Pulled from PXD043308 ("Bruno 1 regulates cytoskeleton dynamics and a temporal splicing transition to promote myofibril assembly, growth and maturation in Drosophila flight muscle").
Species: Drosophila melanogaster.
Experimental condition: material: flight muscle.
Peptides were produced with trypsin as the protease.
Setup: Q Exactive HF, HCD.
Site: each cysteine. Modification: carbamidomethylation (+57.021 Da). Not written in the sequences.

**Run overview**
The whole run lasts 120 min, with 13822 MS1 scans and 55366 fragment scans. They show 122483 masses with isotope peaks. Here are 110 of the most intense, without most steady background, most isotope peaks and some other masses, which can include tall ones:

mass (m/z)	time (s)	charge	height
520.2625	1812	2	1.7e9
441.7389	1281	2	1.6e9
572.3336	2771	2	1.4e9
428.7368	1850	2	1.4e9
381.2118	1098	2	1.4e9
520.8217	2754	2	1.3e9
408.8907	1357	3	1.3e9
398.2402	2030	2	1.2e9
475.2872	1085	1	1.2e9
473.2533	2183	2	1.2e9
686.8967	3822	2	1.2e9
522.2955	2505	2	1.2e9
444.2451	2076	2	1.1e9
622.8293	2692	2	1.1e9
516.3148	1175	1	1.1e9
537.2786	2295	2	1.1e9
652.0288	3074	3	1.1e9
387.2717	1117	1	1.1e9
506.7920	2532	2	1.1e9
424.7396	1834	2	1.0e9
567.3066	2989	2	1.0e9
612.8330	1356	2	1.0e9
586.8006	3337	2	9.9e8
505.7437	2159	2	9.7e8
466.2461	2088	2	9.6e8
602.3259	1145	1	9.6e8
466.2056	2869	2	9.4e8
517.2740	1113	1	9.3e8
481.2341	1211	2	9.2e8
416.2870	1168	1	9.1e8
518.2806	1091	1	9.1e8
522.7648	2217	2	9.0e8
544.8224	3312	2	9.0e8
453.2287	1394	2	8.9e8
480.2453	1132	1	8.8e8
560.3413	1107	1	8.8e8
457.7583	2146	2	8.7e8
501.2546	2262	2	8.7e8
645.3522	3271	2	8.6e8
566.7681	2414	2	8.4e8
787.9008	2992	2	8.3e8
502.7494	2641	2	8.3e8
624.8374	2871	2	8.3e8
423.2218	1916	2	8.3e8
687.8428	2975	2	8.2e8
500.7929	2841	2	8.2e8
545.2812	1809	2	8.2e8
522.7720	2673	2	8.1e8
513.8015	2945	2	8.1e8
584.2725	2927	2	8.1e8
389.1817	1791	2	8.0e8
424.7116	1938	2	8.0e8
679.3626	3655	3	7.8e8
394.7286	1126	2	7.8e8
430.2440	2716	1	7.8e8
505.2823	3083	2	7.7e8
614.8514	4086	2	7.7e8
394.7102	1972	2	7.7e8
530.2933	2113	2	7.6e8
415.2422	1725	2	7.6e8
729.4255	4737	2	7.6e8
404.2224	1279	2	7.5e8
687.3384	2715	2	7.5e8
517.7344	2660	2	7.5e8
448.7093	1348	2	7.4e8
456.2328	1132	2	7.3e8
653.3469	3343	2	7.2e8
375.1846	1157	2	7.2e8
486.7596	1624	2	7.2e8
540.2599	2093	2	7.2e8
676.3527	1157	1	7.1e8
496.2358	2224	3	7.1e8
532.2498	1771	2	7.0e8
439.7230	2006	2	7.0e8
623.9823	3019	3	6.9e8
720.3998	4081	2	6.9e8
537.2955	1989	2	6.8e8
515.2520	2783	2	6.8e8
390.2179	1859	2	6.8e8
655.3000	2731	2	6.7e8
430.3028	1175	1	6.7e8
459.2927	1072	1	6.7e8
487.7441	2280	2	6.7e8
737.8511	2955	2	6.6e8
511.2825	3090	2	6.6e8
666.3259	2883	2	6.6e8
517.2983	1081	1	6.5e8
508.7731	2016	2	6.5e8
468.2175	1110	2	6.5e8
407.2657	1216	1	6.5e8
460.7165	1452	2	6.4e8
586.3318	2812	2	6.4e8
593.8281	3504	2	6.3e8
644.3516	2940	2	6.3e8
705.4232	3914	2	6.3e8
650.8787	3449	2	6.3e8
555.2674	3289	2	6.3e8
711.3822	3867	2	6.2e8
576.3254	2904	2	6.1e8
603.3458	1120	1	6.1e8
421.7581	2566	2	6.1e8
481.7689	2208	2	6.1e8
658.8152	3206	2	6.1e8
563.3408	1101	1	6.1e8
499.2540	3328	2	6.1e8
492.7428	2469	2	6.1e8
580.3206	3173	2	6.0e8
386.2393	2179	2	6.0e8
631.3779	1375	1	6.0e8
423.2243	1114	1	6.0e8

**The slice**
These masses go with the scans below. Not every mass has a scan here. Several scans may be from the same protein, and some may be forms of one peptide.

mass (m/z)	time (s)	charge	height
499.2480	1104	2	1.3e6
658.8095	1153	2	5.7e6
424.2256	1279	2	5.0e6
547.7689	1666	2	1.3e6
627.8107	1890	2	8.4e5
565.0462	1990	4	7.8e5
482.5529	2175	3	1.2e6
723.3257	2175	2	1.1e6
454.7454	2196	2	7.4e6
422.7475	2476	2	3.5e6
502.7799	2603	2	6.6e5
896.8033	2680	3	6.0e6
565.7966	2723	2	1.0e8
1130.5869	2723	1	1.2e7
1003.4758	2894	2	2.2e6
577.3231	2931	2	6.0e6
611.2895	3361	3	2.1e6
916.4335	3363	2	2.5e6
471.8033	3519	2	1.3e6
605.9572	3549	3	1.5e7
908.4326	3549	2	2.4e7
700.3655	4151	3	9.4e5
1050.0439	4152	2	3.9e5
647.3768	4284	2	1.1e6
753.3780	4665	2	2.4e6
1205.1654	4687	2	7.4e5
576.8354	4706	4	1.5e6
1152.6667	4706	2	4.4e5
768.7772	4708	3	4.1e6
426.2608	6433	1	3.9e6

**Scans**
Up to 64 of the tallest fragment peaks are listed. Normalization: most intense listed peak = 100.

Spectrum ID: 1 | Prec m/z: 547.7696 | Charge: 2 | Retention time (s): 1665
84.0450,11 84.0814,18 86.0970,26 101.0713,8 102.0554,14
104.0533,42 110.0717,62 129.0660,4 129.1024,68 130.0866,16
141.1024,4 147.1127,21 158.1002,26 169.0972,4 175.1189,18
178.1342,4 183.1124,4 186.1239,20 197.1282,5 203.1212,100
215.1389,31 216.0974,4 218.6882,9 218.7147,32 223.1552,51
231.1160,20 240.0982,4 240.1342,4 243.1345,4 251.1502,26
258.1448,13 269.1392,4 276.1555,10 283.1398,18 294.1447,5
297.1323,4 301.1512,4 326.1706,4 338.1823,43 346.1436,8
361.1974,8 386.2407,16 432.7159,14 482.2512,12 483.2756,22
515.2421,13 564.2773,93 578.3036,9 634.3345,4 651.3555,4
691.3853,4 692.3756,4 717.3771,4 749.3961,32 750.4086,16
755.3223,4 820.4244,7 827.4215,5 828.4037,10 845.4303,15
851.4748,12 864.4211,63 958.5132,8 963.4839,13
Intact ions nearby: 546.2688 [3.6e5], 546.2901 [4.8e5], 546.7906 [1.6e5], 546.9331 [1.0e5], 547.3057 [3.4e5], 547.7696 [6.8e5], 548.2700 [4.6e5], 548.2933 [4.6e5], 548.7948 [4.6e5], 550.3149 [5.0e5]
Rank 1: MVDGKPEYR 0.99
Peak annotations: immonium E-H2O 84.0450, immonium K-NH3 84.0814, immonium E 102.0554, immonium M 104.0533, y1 175.1189, a2 203.1212, b2 231.1160, int(DGK) 301.1512, y2 338.1823, b3 346.1436, y7^2 432.7159, y8^2 482.2512, y4 564.2773, y5 692.3756, y6 749.3961, y7 864.4211, y8 963.4839

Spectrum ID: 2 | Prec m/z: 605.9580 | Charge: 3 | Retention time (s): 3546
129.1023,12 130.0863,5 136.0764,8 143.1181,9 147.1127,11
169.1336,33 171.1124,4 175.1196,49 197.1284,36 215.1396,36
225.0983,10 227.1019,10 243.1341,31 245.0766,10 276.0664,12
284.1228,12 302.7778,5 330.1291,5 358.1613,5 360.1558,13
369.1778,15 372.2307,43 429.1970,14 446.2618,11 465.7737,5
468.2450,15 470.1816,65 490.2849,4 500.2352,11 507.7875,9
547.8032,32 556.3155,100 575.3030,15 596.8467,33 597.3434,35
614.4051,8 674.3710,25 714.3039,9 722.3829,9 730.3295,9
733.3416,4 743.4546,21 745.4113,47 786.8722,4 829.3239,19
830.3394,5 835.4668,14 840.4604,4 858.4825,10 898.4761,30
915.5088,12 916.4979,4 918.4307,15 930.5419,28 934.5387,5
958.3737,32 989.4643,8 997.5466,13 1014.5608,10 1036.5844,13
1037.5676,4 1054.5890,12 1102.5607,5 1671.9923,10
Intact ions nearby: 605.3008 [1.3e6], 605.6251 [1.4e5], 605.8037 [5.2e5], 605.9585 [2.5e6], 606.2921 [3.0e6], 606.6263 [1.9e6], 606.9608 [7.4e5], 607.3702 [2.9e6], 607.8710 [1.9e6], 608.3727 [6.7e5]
Rank 1: HSMNPFDEIAVEEAVK 0.99
Peak annotations: y1-H2O 129.1023, y1-NH3 130.0863, y1 147.1127, b2 225.0983, b5^2 284.1228, int(EEA) 330.1291, int(DEI) 358.1613, int(PFD) 360.1558, int(DEIA) 429.1970, y4 446.2618, b4 470.1816, y5 575.3030, y6 674.3710, b6 714.3039, y7 745.4113, b7 829.3239, b8 958.3737, y10 1102.5607

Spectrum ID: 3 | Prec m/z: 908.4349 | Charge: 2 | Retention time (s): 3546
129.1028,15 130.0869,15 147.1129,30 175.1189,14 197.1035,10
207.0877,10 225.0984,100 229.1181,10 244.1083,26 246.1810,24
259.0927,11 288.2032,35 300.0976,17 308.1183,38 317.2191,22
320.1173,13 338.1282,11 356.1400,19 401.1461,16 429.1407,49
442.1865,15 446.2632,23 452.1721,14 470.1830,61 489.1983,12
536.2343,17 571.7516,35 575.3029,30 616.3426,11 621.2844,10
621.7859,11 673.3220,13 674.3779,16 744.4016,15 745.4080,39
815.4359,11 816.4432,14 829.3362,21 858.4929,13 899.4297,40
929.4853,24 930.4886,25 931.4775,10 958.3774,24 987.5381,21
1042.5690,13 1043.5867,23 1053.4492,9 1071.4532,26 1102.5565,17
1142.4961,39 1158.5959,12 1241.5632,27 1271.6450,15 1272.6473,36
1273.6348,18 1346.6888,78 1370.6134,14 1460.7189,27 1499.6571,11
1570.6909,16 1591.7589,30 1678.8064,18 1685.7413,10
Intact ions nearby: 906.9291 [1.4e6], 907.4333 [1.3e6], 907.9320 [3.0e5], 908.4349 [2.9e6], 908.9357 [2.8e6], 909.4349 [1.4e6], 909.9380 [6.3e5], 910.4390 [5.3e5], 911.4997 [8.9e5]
The same neutral mass as scan 2, in a different charge state and at about the same time. The peaks in common include scan 2's b7, b8, y1, y4, y5, y6, y7 and y10.
Rank 1: HSMNPFDEIAVEEAVK 0.99
Peak annotations: y1-H2O 129.1028, y1-NH3 130.0869, y1 147.1129, a2 197.1035, b2-H2O 207.0877, b2 225.0984, int(VE) 229.1181, y2 246.1810, int(EE) 259.0927, y3 317.2191, b3-H2O 338.1282, b3 356.1400, a4 442.1865, y4 446.2632, b4-H2O 452.1721, b4 470.1830, int(PFDE) 489.1983, b9^2 536.2343, b10^2 571.7516, y5 575.3029, b11^2 621.2844, b11^2 iso1 621.7859, int(PFDEIA) 673.3220, y6 674.3779, y7 745.4080, b7 829.3362, y8 858.4929, p-H2O^2 899.4297, b8 958.3774, y9 987.5381, b9-H2O 1053.4492, b9 1071.4532, y10 1102.5565, b10 1142.4961, b11 1241.5632, y12 1346.6888, b12 1370.6134, y13 1460.7189, b13 1499.6571, b14 1570.6909, y14 1591.7589, y15 1678.8064

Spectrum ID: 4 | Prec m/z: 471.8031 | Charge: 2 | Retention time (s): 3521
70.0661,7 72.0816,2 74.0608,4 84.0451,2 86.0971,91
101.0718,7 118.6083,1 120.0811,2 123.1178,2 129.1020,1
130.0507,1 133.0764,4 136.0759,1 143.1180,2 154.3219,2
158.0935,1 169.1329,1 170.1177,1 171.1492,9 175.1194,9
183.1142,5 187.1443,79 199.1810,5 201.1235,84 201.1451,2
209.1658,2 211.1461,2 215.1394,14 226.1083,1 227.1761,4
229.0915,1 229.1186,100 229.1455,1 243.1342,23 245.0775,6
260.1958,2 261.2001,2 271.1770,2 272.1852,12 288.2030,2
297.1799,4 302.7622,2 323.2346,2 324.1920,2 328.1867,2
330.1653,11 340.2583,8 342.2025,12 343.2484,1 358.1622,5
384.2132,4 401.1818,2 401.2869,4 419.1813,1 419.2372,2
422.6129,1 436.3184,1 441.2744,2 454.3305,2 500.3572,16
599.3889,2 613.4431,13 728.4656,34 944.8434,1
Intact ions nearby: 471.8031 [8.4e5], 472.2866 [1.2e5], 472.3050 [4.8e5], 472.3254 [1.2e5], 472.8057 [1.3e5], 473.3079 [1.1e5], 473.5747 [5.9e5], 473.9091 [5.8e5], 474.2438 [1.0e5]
Rank 1: TLDIVILR 0.99
Peak annotations: immonium V 72.0816, a1 74.0608, immonium L/I 86.0971, y1-NH3 158.0935, y1 175.1194, a2 187.1443, int(IL-CO) 199.1810, int(LD-CO) 201.1235, b2 215.1394, int(IL) 227.1761, int(LD) 229.1186, y2-NH3 271.1770, y2 288.2030, int(DIV) 328.1867, b3 330.1653, int(LDI) 342.2025, y3 401.2869, int(LDIV) 441.2744, y4 500.3572, y5 613.4431, y6 728.4656

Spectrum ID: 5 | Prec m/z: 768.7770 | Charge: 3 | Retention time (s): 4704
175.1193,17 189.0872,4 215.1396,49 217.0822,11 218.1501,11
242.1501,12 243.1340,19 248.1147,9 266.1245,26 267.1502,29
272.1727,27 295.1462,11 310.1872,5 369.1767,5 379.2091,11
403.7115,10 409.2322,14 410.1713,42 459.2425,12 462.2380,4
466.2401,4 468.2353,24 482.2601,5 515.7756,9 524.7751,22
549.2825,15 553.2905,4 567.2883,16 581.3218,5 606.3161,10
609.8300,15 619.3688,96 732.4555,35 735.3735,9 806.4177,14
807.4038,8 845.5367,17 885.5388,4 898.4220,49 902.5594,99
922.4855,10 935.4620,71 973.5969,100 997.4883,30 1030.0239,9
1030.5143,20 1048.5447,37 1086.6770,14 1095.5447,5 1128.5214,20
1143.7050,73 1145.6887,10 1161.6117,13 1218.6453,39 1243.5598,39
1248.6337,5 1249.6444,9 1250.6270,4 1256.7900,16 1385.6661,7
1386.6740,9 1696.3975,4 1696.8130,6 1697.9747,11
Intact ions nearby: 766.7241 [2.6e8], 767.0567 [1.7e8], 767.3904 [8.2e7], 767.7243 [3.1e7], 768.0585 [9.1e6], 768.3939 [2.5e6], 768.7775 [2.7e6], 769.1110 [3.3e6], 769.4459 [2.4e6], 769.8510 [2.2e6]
Rank 1: GAHLSTPAAELLGIAGLLPIHPR 0.99
Peak annotations: y1 175.1193, int(ST) 189.0872, int(EL-CO) 215.1396, int(GIA) 242.1501, int(EL) 243.1340, b3-H2O 248.1147, b3 266.1245, y2 272.1727, y5^2 310.1872, int(PAAE) 369.1767, b4 379.2091, b9^2 403.7115, y3 409.2322, b5 466.2401, b10^2 468.2353, int(PAAEL) 482.2601, b11-H2O^2 515.7756, b11^2 524.7751, b6-H2O 549.2825, b6 567.2883, b12^2 581.3218, b13^2 609.8300, y5 619.3688, y6 732.4555, b8 735.3735, b9 806.4177, y7 845.5367, y8-NH3 885.5388, y8 902.5594, b10 935.4620, y9 973.5969, b11 1048.5447, y10 1086.6770, y11 1143.7050, b13 1218.6453, y12 1256.7900
Probable second peptide in the scan: FFDMVEYFFHR, charge 2, m/z 769.35; its peaks: b2 295.1462, b3 410.1713, y4 606.3161, y6 898.4220, y7 997.4883, y9 1243.5598

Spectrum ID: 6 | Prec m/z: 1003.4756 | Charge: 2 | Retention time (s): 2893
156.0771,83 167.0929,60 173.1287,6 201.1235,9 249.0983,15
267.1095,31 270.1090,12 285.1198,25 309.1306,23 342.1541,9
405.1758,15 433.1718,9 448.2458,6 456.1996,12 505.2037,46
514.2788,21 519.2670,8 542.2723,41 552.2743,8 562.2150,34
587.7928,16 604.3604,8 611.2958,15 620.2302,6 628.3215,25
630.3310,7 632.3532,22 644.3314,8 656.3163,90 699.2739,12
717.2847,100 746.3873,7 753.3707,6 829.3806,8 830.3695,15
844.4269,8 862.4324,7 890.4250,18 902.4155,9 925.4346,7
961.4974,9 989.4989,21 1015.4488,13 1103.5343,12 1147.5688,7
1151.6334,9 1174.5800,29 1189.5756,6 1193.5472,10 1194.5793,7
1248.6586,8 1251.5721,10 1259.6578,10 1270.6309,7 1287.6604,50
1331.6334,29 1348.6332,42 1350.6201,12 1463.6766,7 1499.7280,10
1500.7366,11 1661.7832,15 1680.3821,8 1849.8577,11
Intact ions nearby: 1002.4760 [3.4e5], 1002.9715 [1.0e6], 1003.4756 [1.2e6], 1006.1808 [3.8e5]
Rank 1: no confident match

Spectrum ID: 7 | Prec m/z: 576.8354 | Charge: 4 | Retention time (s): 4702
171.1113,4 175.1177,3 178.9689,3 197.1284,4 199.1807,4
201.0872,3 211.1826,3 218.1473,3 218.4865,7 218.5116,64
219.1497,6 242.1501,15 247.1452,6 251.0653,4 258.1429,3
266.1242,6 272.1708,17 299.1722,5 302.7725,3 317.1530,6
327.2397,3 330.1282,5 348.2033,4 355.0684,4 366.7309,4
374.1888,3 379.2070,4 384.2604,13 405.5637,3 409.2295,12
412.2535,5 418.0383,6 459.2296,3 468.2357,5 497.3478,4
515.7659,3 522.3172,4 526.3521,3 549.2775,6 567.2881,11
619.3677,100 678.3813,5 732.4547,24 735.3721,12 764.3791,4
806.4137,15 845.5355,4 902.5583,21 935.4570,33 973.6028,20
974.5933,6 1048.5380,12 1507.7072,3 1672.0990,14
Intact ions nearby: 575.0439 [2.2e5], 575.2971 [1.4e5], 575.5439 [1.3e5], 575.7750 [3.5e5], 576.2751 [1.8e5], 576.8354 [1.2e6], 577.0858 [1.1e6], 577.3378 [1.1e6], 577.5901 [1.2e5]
Same neutral mass as scan 5, in a different charge state and at about the same time. Recurring here: that scan's y1, y2, y3, y5, y6, y7, y8 and y9.
Rank 1: GAHLSTPAAELLGIAGLLPIHPR 0.99
Peak annotations: int(LG) 171.1113, y1 175.1177, int(AE) 201.0872, int(GIA) 242.1501, b3 266.1242, y2 272.1708, int(GIAG) 299.1722, int(PIH) 348.2033, y6^2 366.7309, b4 379.2070, y3 409.2295, b10-H2O^2 459.2296, b10^2 468.2357, b11-H2O^2 515.7659, y4 522.3172, b6-H2O 549.2775, b6 567.2881, y5 619.3677, b21^3 678.3813, y6 732.4547, b8 735.3721, b9 806.4137, y7 845.5355, y8 902.5583, b10 935.4570, y9 973.6028, b11 1048.5380

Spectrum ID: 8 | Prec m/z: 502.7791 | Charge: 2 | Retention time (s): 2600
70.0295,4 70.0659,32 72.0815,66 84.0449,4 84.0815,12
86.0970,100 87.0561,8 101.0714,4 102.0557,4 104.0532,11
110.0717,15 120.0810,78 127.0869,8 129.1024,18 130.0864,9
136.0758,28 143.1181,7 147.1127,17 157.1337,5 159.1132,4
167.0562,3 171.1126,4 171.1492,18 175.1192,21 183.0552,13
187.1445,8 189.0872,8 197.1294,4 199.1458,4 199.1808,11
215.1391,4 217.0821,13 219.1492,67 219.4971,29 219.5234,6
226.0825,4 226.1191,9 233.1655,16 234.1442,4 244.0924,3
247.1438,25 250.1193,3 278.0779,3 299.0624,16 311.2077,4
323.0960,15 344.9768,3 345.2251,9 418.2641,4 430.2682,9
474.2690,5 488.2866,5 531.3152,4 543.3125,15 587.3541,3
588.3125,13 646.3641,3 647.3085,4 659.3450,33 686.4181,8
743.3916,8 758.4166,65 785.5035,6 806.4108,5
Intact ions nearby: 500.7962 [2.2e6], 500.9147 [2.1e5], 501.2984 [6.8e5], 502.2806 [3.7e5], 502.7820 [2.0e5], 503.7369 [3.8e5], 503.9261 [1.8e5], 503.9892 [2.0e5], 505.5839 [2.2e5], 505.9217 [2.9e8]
Rank 1: FVVANEGLR 0.99
Peak annotations: immonium V 72.0815, immonium E-H2O 84.0449, immonium L/I 86.0970, immonium N 87.0561, immonium E 102.0557, immonium F 120.0810, int(VA-CO) 143.1181, int(VA) 171.1126, int(VV-CO) 171.1492, y1 175.1192, int(VV) 199.1458, a2 219.1492, int(NE-H2O) 226.0825, int(NE) 244.0924, b2 247.1438, y3 345.2251, y4 474.2690, y5 588.3125, y6 659.3450, y7 758.4166

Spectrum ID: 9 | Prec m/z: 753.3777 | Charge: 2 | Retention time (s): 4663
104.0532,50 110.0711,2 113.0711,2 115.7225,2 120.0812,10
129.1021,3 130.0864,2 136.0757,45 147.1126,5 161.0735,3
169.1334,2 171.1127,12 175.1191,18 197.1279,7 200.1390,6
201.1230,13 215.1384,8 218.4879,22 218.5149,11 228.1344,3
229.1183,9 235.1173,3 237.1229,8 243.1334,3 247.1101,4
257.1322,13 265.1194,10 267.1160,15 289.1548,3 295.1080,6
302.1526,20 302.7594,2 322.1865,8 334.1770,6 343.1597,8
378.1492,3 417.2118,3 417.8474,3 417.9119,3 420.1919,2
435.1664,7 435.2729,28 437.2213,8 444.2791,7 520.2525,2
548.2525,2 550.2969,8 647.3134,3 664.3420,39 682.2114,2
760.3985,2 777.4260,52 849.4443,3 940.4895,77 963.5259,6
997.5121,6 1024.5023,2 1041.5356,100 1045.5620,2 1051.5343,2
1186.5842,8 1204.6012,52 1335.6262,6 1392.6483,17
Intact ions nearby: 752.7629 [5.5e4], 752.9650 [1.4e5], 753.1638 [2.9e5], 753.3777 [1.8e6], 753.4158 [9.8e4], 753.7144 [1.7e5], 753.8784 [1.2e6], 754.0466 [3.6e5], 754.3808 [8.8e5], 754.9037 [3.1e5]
Rank 1: LGMYTYLNDLFR 0.99
Peak annotations: immonium M 104.0532, immonium F 120.0812, immonium Y 136.0757, b2 171.1127, y1 175.1191, int(LN-CO) 200.1390, int(DL-CO) 201.1230, int(LN) 228.1344, int(DL) 229.1183, int(YT-CO) 237.1229, int(YT-H2O) 247.1101, int(YT) 265.1194, b3 302.1526, y2 322.1865, int(LND) 343.1597, y3 435.2729, b5-H2O 548.2525, y4 550.2969, y5-NH3 647.3134, y5 664.3420, y6-NH3 760.3985, y6 777.4260, y7 940.4895, y8-NH3 1024.5023, y8 1041.5356, y9-H2O 1186.5842, y9 1204.6012, y10 1335.6262, y11 1392.6483

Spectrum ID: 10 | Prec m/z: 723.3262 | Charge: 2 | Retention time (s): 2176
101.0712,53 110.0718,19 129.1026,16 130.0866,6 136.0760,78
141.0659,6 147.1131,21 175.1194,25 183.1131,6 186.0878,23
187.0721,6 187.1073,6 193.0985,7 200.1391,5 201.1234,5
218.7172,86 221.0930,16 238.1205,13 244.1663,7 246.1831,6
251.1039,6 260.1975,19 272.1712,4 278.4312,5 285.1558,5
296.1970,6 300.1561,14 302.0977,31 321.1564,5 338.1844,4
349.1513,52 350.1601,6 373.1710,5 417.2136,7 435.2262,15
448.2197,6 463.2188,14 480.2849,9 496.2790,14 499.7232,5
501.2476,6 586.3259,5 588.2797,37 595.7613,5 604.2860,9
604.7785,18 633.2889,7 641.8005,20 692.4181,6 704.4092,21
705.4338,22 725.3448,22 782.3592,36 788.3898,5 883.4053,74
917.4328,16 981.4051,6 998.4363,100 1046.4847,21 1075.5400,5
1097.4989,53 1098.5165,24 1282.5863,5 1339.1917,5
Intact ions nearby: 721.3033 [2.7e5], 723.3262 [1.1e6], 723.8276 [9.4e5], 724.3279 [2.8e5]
Rank 1: YGQVDTGHSYYR 0.99
Peak annotations: immonium Q 101.0712, immonium H 110.0718, immonium Y 136.0760, y1 175.1194, int(GQ) 186.0878, a2 193.0985, b2 221.0930, int(SY) 251.1039, int(GQV) 285.1558, a3 321.1564, y2 338.1844, b3 349.1513, int(VDTG) 373.1710, b4 448.2197, y8^2 499.7232, y3 501.2476, y4 588.2797, y10-H2O^2 604.2860, y10-NH3^2 604.7785, y11-NH3^2 633.2889, y11^2 641.8005, y5 725.3448, y6 782.3592, y7 883.4053, y8-NH3 981.4051, y8 998.4363, y9 1097.4989, y11 1282.5863

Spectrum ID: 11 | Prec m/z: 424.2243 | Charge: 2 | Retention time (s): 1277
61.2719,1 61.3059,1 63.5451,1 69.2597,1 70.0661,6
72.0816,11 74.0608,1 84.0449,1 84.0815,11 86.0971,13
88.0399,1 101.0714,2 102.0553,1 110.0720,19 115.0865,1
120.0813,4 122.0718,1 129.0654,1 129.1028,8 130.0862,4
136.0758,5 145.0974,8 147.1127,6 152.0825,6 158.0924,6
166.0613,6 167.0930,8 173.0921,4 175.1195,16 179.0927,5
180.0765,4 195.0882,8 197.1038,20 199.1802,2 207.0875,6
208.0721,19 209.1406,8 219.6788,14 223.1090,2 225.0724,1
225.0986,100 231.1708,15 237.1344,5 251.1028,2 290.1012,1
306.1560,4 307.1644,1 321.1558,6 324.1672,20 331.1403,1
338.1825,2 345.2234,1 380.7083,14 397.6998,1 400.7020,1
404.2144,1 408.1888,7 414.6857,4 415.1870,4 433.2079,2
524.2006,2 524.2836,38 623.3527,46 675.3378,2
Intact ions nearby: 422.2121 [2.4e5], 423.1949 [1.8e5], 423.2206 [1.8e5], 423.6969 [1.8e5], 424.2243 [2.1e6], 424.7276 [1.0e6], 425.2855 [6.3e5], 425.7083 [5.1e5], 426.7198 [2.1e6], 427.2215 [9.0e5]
Rank 1: SHVVSYR 0.99
Peak annotations: immonium V 72.0816, immonium H 110.0720, immonium Y 136.0758, y1-NH3 158.0924, y1 175.1195, a2 197.1038, b2-H2O 207.0875, int(HV-CO) 209.1406, int(SY-CO) 223.1090, b2 225.0986, int(HV) 237.1344, int(SY) 251.1028, b3-H2O 306.1560, y2-NH3 321.1558, b3 324.1672, y2 338.1825, y6^2 380.7083, y3-NH3 408.1888, y4 524.2836, y5 623.3527

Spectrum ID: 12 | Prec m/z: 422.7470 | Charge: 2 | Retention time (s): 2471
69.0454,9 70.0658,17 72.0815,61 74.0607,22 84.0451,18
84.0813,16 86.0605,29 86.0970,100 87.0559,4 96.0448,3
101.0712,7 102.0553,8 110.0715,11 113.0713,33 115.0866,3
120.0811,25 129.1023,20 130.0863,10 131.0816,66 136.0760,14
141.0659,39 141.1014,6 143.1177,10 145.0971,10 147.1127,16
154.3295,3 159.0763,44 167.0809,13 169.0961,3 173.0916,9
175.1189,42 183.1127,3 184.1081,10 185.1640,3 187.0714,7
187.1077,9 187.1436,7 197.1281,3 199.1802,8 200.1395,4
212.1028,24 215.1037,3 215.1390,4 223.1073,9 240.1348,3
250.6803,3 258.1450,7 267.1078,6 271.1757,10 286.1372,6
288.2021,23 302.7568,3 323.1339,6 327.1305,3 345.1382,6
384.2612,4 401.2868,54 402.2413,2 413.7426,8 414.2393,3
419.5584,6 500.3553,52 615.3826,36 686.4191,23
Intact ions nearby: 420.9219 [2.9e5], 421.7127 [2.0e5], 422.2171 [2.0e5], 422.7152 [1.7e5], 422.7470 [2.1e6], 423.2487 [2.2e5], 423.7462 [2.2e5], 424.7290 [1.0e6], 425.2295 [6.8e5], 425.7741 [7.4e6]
Rank 1: GTADVLLR 0.99
Peak annotations: immonium V 72.0815, immonium T 74.0607, immonium L/I 86.0970, a2 131.0816, b2-H2O 141.0659, int(TA-CO) 145.0971, b2 159.0763, int(TA) 173.0916, y1 175.1189, int(AD) 187.0714, int(DV-CO) 187.1077, b3-H2O 212.1028, int(DV) 215.1037, y4^2 250.6803, y2-NH3 271.1757, int(ADV) 286.1372, y2 288.2021, b4-H2O 327.1305, b4 345.1382, y3-NH3 384.2612, y3 401.2868, p-H2O^2 413.7426, y4 500.3553, y5 615.3826, y6 686.4191

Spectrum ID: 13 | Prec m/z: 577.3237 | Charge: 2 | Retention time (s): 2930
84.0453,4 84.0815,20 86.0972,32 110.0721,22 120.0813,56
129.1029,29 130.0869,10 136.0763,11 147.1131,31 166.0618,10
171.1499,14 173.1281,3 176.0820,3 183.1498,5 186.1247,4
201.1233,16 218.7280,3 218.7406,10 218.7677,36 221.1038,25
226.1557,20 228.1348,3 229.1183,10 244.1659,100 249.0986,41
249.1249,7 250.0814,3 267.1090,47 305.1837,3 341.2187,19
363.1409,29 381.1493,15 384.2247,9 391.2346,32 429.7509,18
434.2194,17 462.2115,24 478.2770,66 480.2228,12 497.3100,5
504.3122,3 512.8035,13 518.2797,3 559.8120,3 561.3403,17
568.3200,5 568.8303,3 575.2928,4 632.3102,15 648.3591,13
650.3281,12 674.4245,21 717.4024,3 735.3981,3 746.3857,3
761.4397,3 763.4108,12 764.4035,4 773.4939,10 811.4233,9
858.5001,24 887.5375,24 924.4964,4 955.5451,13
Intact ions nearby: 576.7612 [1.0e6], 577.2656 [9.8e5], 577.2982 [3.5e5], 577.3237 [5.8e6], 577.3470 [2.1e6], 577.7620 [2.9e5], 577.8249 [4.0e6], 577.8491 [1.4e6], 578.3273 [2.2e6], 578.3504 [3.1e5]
Rank 1: no peptide assigned

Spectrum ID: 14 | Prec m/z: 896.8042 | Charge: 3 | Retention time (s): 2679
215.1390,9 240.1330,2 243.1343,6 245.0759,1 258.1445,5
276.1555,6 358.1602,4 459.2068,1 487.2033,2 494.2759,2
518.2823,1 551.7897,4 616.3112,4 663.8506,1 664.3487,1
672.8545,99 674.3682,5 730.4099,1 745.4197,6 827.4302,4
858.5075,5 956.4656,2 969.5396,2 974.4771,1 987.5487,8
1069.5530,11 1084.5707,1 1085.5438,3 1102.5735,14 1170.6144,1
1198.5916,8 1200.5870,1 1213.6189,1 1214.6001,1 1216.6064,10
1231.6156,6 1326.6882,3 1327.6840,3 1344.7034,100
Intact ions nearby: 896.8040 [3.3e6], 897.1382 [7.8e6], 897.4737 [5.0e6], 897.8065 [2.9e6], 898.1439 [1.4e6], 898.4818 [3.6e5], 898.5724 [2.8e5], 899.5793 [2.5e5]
Rank 1: TGVVTQGVKHSMNPFDEIAVEEAVK with an M+3 precursor 0.85
Peak annotations: b3-H2O 240.1330, b3 258.1445, y9^2 494.2759, y10^2 551.7897, y11-H2O^2 616.3112, y6 674.3682, y7 745.4197, y8 858.5075, y9-H2O 969.5396, y9 987.5487, y10-H2O 1084.5707, y10-NH3 1085.5438, y10 1102.5735, y22^2 1214.6001, y11-H2O 1231.6156

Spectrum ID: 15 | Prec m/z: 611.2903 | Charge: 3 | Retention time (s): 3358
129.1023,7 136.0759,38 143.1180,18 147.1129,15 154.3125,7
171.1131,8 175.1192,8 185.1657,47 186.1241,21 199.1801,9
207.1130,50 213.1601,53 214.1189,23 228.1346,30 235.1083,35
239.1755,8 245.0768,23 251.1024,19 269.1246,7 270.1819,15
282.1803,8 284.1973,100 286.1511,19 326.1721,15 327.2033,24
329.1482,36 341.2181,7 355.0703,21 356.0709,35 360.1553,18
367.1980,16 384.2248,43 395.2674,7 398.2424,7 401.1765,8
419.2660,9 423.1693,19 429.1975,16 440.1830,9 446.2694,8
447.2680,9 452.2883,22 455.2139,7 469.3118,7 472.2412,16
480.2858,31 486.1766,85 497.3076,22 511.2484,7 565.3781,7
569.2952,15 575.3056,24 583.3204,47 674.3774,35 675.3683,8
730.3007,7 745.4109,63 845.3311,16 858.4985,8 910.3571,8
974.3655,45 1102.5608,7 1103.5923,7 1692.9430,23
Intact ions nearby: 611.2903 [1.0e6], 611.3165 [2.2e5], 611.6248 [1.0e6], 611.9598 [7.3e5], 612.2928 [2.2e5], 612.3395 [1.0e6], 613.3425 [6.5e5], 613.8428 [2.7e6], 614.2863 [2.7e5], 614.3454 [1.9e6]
Compared with scan 3, this peptide measures about 15.99 Da heavier. Shared peaks include that scan's y1, y4, y5, y6, y7, y8 and y10. Moved by the same mass: that scan's b4 to 486.1766, b7 to 845.3311, b8 to 974.3655.
Rank 1: HSM[+15.9949]NPFDEIAVEEAVK 0.99
Peak annotations: y1-H2O 129.1023, y1 147.1129, int(IAV) 284.1973, int(PFD) 360.1553, b7^2 423.1693, int(DEIA) 429.1975, y4 446.2694, b4 486.1766, y5 575.3056, y6 674.3774, b6 730.3007, y7 745.4109, b7 845.3311, y8 858.4985, b8 974.3655, y10 1102.5608

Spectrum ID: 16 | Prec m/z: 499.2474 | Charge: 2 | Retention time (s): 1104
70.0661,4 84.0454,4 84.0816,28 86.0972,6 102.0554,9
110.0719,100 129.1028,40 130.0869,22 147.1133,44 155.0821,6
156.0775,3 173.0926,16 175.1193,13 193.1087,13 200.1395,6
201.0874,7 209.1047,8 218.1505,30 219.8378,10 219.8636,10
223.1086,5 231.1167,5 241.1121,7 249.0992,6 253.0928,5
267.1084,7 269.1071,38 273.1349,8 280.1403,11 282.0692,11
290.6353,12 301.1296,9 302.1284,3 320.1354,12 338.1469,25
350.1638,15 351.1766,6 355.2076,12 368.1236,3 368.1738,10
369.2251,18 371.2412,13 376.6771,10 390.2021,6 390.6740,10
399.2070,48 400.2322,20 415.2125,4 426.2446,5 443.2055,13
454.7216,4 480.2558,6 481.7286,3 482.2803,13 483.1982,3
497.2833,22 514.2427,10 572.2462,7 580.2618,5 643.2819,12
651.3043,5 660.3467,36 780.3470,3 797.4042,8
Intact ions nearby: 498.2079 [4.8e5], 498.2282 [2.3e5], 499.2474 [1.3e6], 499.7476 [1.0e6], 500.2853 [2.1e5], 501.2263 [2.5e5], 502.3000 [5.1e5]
Rank 1: AEHYAAHAK 0.99
Peak annotations: immonium E-H2O 84.0454, immonium K-NH3 84.0816, immonium E 102.0554, immonium H 110.0719, y1-H2O 129.1028, y1-NH3 130.0869, y1 147.1133, a2 173.0926, y2-H2O 200.1395, b2 201.0874, int(AH) 209.1047, y2 218.1505, int(EH-H2O) 249.0992, int(EH) 267.1084, int(HY-CO) 273.1349, int(AAH) 280.1403, int(HY) 301.1296, b3-H2O 320.1354, b3 338.1469, int(AAHA) 351.1766, y3 355.2076, b7^2 390.6740, y7^2 399.2070, y4 426.2446, int(HYAA) 443.2055, y8-H2O^2 454.7216, y5-NH3 480.2558, b4-H2O 483.1982, y5 497.2833, b5 572.2462, b6 643.2819, y6 660.3467, b7 780.3470, y7 797.4042

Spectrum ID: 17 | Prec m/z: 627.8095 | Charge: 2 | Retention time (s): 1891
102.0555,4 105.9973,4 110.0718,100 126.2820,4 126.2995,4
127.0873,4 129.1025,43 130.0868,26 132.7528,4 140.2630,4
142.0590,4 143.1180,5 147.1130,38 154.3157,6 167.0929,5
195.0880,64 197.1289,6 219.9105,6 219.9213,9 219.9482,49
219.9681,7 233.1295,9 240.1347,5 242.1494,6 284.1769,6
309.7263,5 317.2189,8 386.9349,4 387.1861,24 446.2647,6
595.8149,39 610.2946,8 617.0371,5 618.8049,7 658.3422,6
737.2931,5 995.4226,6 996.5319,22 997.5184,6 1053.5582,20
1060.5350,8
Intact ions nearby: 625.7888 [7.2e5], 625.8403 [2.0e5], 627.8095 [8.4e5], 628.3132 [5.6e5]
Rank 1: HGPLQM[+15.9949]EEGIK 0.99
Peak annotations: immonium E 102.0555, immonium H 110.0718, y1-H2O 129.1025, y1-NH3 130.0868, y1 147.1130, a2 167.0929, b2 195.0880, int(LQ) 242.1494, y3 317.2189, y4 446.2647, p-CH4SO^2 595.8149, p-H2O^2 618.8049, y6-CH4SO 658.3422, b9 995.4226, y9-CH4SO 996.5319, y10-CH4SO 1053.5582, y9 1060.5350

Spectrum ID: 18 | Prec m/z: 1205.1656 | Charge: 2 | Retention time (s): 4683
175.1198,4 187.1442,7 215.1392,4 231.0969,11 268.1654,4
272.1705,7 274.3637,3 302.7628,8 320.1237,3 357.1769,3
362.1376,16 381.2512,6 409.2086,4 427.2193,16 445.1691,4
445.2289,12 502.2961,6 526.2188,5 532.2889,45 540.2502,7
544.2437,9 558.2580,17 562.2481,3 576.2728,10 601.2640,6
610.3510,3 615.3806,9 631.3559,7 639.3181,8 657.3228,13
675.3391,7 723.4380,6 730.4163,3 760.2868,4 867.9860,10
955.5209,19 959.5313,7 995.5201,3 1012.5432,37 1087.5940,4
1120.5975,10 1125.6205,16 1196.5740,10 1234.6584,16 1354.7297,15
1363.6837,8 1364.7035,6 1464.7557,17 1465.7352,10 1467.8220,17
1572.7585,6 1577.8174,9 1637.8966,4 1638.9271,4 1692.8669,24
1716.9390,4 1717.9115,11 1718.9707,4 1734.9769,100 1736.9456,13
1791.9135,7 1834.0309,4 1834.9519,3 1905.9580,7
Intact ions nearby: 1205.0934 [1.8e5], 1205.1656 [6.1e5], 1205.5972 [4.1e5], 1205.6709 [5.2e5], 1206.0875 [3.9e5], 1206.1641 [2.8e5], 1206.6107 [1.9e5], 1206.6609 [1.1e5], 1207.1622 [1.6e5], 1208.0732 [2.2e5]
Rank 1: TITEMVPGILTQLGPQDINQLK 0.90
Peak annotations: a2 187.1442, b2 215.1392, int(TE) 231.0969, int(PGI) 268.1654, int(QDI) 357.1769, int(TEM) 362.1376, int(PGIL) 381.2512, b4-H2O 427.2193, b4 445.2289, y4 502.2961, b5-H2O 558.2580, b5 576.2728, y5 615.3806, b6-H2O 657.3228, b6 675.3391, y6 730.4163, y16^2 867.9860, y8 955.5209, y9-NH3 995.5201, y9 1012.5432, y10 1125.6205, y12 1354.7297, y13 1467.8220, y15 1637.8966, y16-H2O 1716.9390, y16 1734.9769, y17 1834.0309
Probable second peptide in the scan: FDGALNVDLTEFQTNLVPYPR, charge 2, m/z 1205.11; its peaks: y1 175.1198, y2 272.1705, b3 320.1237, y4 532.2889, y5 631.3559, y8 959.5313, y9 1087.5940, y10 1234.6584, y12 1464.7557, y14 1692.8669, y16 1905.9580

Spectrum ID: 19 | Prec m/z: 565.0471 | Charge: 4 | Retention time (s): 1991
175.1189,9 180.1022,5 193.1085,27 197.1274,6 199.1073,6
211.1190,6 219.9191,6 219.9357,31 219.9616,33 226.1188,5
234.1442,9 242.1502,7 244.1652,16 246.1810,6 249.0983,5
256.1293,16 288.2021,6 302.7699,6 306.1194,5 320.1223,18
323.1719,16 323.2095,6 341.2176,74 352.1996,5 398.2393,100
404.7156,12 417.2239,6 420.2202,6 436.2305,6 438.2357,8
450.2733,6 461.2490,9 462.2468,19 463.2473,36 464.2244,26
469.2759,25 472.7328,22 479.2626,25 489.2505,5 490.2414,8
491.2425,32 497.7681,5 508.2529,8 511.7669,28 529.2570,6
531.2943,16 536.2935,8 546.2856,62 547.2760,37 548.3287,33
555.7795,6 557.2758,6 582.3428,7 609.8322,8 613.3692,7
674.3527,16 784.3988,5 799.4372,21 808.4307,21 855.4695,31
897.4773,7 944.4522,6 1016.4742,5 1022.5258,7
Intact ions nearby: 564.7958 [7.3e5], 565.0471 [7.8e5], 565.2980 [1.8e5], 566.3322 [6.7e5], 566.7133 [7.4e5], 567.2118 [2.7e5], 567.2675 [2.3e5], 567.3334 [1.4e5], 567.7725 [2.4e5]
Rank 1: ALGHVAHAHGAPVETPEVQHAK with an M+1 precursor 0.65
Peak annotations: b3 242.1502, y7^2 404.7156, b11^2 511.7669, b6-H2O 531.2943, y5 582.3428, b13^2 609.8322, b14^2 674.3527, y7 808.4307, b11 1022.5258

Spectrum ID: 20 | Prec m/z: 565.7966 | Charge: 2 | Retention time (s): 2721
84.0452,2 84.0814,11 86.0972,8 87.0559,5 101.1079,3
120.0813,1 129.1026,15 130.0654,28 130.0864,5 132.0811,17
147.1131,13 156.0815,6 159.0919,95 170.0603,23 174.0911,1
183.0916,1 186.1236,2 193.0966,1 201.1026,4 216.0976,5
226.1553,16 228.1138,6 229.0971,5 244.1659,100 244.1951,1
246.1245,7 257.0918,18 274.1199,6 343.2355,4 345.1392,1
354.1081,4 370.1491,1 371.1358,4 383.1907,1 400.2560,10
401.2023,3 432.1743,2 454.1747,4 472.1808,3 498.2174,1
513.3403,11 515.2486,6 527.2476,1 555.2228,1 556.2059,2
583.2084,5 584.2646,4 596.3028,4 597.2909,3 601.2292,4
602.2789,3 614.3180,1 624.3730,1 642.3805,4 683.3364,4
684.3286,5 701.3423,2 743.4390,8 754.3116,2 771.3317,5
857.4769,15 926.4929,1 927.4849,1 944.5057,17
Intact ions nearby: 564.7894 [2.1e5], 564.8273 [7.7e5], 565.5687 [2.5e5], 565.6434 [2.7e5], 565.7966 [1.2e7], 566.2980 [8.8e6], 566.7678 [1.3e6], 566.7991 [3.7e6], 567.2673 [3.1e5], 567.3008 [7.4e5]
Rank 1: WSNTELGVPK 0.99
Peak annotations: immonium E-H2O 84.0452, immonium K-NH3 84.0814, immonium L/I 86.0972, immonium N 87.0559, immonium K 101.1079, y1-H2O 129.1026, y1-NH3 130.0864, y1 147.1131, immonium W 159.0919, int(NT) 216.0976, y2-H2O 226.1553, y2 244.1659, a2 246.1245, b2 274.1199, y3 343.2355, int(NTE) 345.1392, b3-H2O 370.1491, b3-NH3 371.1358, y4 400.2560, int(TELG) 401.2023, int(SNTE) 432.1743, b4-NH3 472.1808, y5 513.3403, b5-NH3 601.2292, y6-H2O 624.3730, y6 642.3805, y7 743.4390, b7-NH3 771.3317, y8 857.4769, y9-H2O 926.4929, y9-NH3 927.4849, y9 944.5057

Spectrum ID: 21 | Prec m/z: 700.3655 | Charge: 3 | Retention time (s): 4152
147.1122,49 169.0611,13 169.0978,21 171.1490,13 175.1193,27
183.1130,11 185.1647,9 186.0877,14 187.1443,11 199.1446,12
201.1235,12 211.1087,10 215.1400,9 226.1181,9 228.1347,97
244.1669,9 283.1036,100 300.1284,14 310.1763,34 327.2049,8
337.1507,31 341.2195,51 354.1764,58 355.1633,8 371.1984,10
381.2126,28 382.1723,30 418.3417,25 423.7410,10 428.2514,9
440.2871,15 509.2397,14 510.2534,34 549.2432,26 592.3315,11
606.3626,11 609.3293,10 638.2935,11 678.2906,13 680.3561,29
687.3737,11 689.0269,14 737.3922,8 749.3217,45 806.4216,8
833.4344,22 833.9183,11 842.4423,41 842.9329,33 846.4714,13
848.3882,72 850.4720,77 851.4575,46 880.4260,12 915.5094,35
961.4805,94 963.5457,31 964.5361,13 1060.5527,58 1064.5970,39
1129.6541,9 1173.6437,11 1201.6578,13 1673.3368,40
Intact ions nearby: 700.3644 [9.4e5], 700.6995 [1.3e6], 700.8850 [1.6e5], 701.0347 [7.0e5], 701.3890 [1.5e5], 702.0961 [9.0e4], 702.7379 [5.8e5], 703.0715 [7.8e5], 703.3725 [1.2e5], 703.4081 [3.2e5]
Rank 1: QGNVQELEHTIGLAVEAYK 0.99
Peak annotations: y1 147.1122, b2-NH3 169.0611, b2 186.0877, b3-NH3 283.1036, b3 300.1284, y2 310.1763, int(GLAV) 341.2195, y3 381.2126, b4-NH3 382.1723, b5-H2O 509.2397, y4 510.2534, y11-H2O^2 592.3315, y5 609.3293, b6-H2O 638.2935, y6 680.3561, y8-NH3 833.4344, y15-NH3^2 842.4423, y8 850.4720, b8-H2O 880.4260, y9 963.5457, y10 1064.5970, y11 1201.6578

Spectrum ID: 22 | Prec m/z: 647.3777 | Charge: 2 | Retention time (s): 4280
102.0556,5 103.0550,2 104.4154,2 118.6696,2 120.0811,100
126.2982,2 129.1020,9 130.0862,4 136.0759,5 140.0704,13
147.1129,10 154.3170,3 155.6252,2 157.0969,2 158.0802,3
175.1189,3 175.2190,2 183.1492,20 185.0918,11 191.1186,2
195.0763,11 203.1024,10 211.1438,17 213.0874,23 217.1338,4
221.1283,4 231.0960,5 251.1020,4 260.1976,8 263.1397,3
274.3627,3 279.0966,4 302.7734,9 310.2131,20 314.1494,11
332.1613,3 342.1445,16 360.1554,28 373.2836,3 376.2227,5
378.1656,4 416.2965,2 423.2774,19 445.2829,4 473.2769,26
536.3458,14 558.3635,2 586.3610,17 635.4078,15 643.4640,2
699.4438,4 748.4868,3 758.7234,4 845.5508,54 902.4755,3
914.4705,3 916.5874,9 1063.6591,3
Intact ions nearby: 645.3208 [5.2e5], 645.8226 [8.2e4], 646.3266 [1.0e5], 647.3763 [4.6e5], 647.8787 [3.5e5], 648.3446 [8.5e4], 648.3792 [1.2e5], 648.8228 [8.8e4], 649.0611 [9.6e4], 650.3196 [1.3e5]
Rank 1: ETFAPIVYILK 0.99
Peak annotations: a1 102.0556, immonium F 120.0811, y1-H2O 129.1020, y1-NH3 130.0862, immonium Y 136.0759, y1 147.1129, int(PI-CO) 183.1492, a2 203.1024, int(PI) 211.1438, b2-H2O 213.0874, b2 231.0960, y2 260.1976, int(VY) 263.1397, int(PIV) 310.2131, b3-H2O 360.1554, y3 373.2836, int(IVY) 376.2227, b3 378.1656, y7^2 423.2774, int(PIVY) 473.2769, y4 536.3458, int(PIVYI) 586.3610, y5 635.4078, int(PIVYIL) 699.4438, y6 748.4868, y7 845.5508, y8 916.5874, y9 1063.6591

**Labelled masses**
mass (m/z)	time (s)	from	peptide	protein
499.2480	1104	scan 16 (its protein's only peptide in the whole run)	AEHYAAHAK	Cpr92F (rests on one peptide)
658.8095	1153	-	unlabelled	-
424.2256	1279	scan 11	SHVVSYR	ND-AGGG
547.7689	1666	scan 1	MVDGKPEYR	Mitochondrial 2-oxoglutarate/malate carrier protein (Q9VAJ9)
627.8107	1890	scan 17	HGPLQM[+15.9949]EEGIK	Mitochondrial 2-oxoglutarate/malate carrier protein (Q9VAJ9)
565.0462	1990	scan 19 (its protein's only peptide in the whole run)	ALGHVAHAHGAPVETPEVQHAK with an M+1 precursor (uncertain)	Cpr92F, if the peptide is right (rests on one peptide)
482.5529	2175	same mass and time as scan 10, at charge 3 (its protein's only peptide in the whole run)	YGQVDTGHSYYR	MKP-like (rests on one peptide)
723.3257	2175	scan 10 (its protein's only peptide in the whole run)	YGQVDTGHSYYR	MKP-like (rests on one peptide)
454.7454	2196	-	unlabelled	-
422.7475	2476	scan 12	GTADVLLR	Mitochondrial 2-oxoglutarate/malate carrier protein (Q9VAJ9)
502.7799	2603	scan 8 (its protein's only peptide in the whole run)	FVVANEGLR	Smyd4-2 (rests on one peptide)
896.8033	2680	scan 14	TGVVTQGVKHSMNPFDEIAVEEAVK with an M+3 precursor	Etfb
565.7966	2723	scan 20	WSNTELGVPK	ND-AGGG
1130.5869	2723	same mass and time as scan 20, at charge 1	WSNTELGVPK	ND-AGGG
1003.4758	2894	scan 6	unlabelled	-
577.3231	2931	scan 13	unlabelled	-
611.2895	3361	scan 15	HSM[+15.9949]NPFDEIAVEEAVK	Etfb
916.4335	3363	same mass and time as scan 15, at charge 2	HSM[+15.9949]NPFDEIAVEEAVK	Etfb
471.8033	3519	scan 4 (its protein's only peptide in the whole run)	TLDIVILR	HtrA2 (rests on one peptide)
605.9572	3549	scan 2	HSMNPFDEIAVEEAVK	Etfb
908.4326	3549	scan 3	HSMNPFDEIAVEEAVK	Etfb
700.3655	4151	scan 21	QGNVQELEHTIGLAVEAYK	Aldh7A1
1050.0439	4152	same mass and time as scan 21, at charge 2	QGNVQELEHTIGLAVEAYK	Aldh7A1
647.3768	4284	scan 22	ETFAPIVYILK	Aldh7A1
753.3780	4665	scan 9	LGMYTYLNDLFR	Mitochondrial 2-oxoglutarate/malate carrier protein (Q9VAJ9)
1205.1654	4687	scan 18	TITEMVPGILTQLGPQDINQLK	bic
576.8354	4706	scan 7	GAHLSTPAAELLGIAGLLPIHPR	mRpS16
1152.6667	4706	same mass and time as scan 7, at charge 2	GAHLSTPAAELLGIAGLLPIHPR	mRpS16
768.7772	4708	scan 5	GAHLSTPAAELLGIAGLLPIHPR	mRpS16
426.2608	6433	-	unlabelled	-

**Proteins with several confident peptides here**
- Scans 1, 9, 12 and 17: 4 peptides of Mitochondrial 2-oxoglutarate/malate carrier protein (Dmel\CG1907, Q9VAJ9). These scans cover residues 95-106, 207-217 and 249-265 of its 317 residues.
- Scans 2, 3, 14 and 15: 2 peptides of Electron transfer flavoprotein subunit beta (Etfb, Q8MR58). These scans cover residues 26-50 of its 254 residues.
- Scans 11 and 20: 2 peptides of GEO11417p1 (ND-AGGG, Q7PL91). These scans cover residues 28-34 and 82-91 of its 94 residues.
- Scans 21 and 22: 2 peptides of aldehyde dehydrogenase (NAD(+)) (Aldh7A1, Q8SXQ1). These scans cover residues 80-98 and 426-436 of its 540 residues.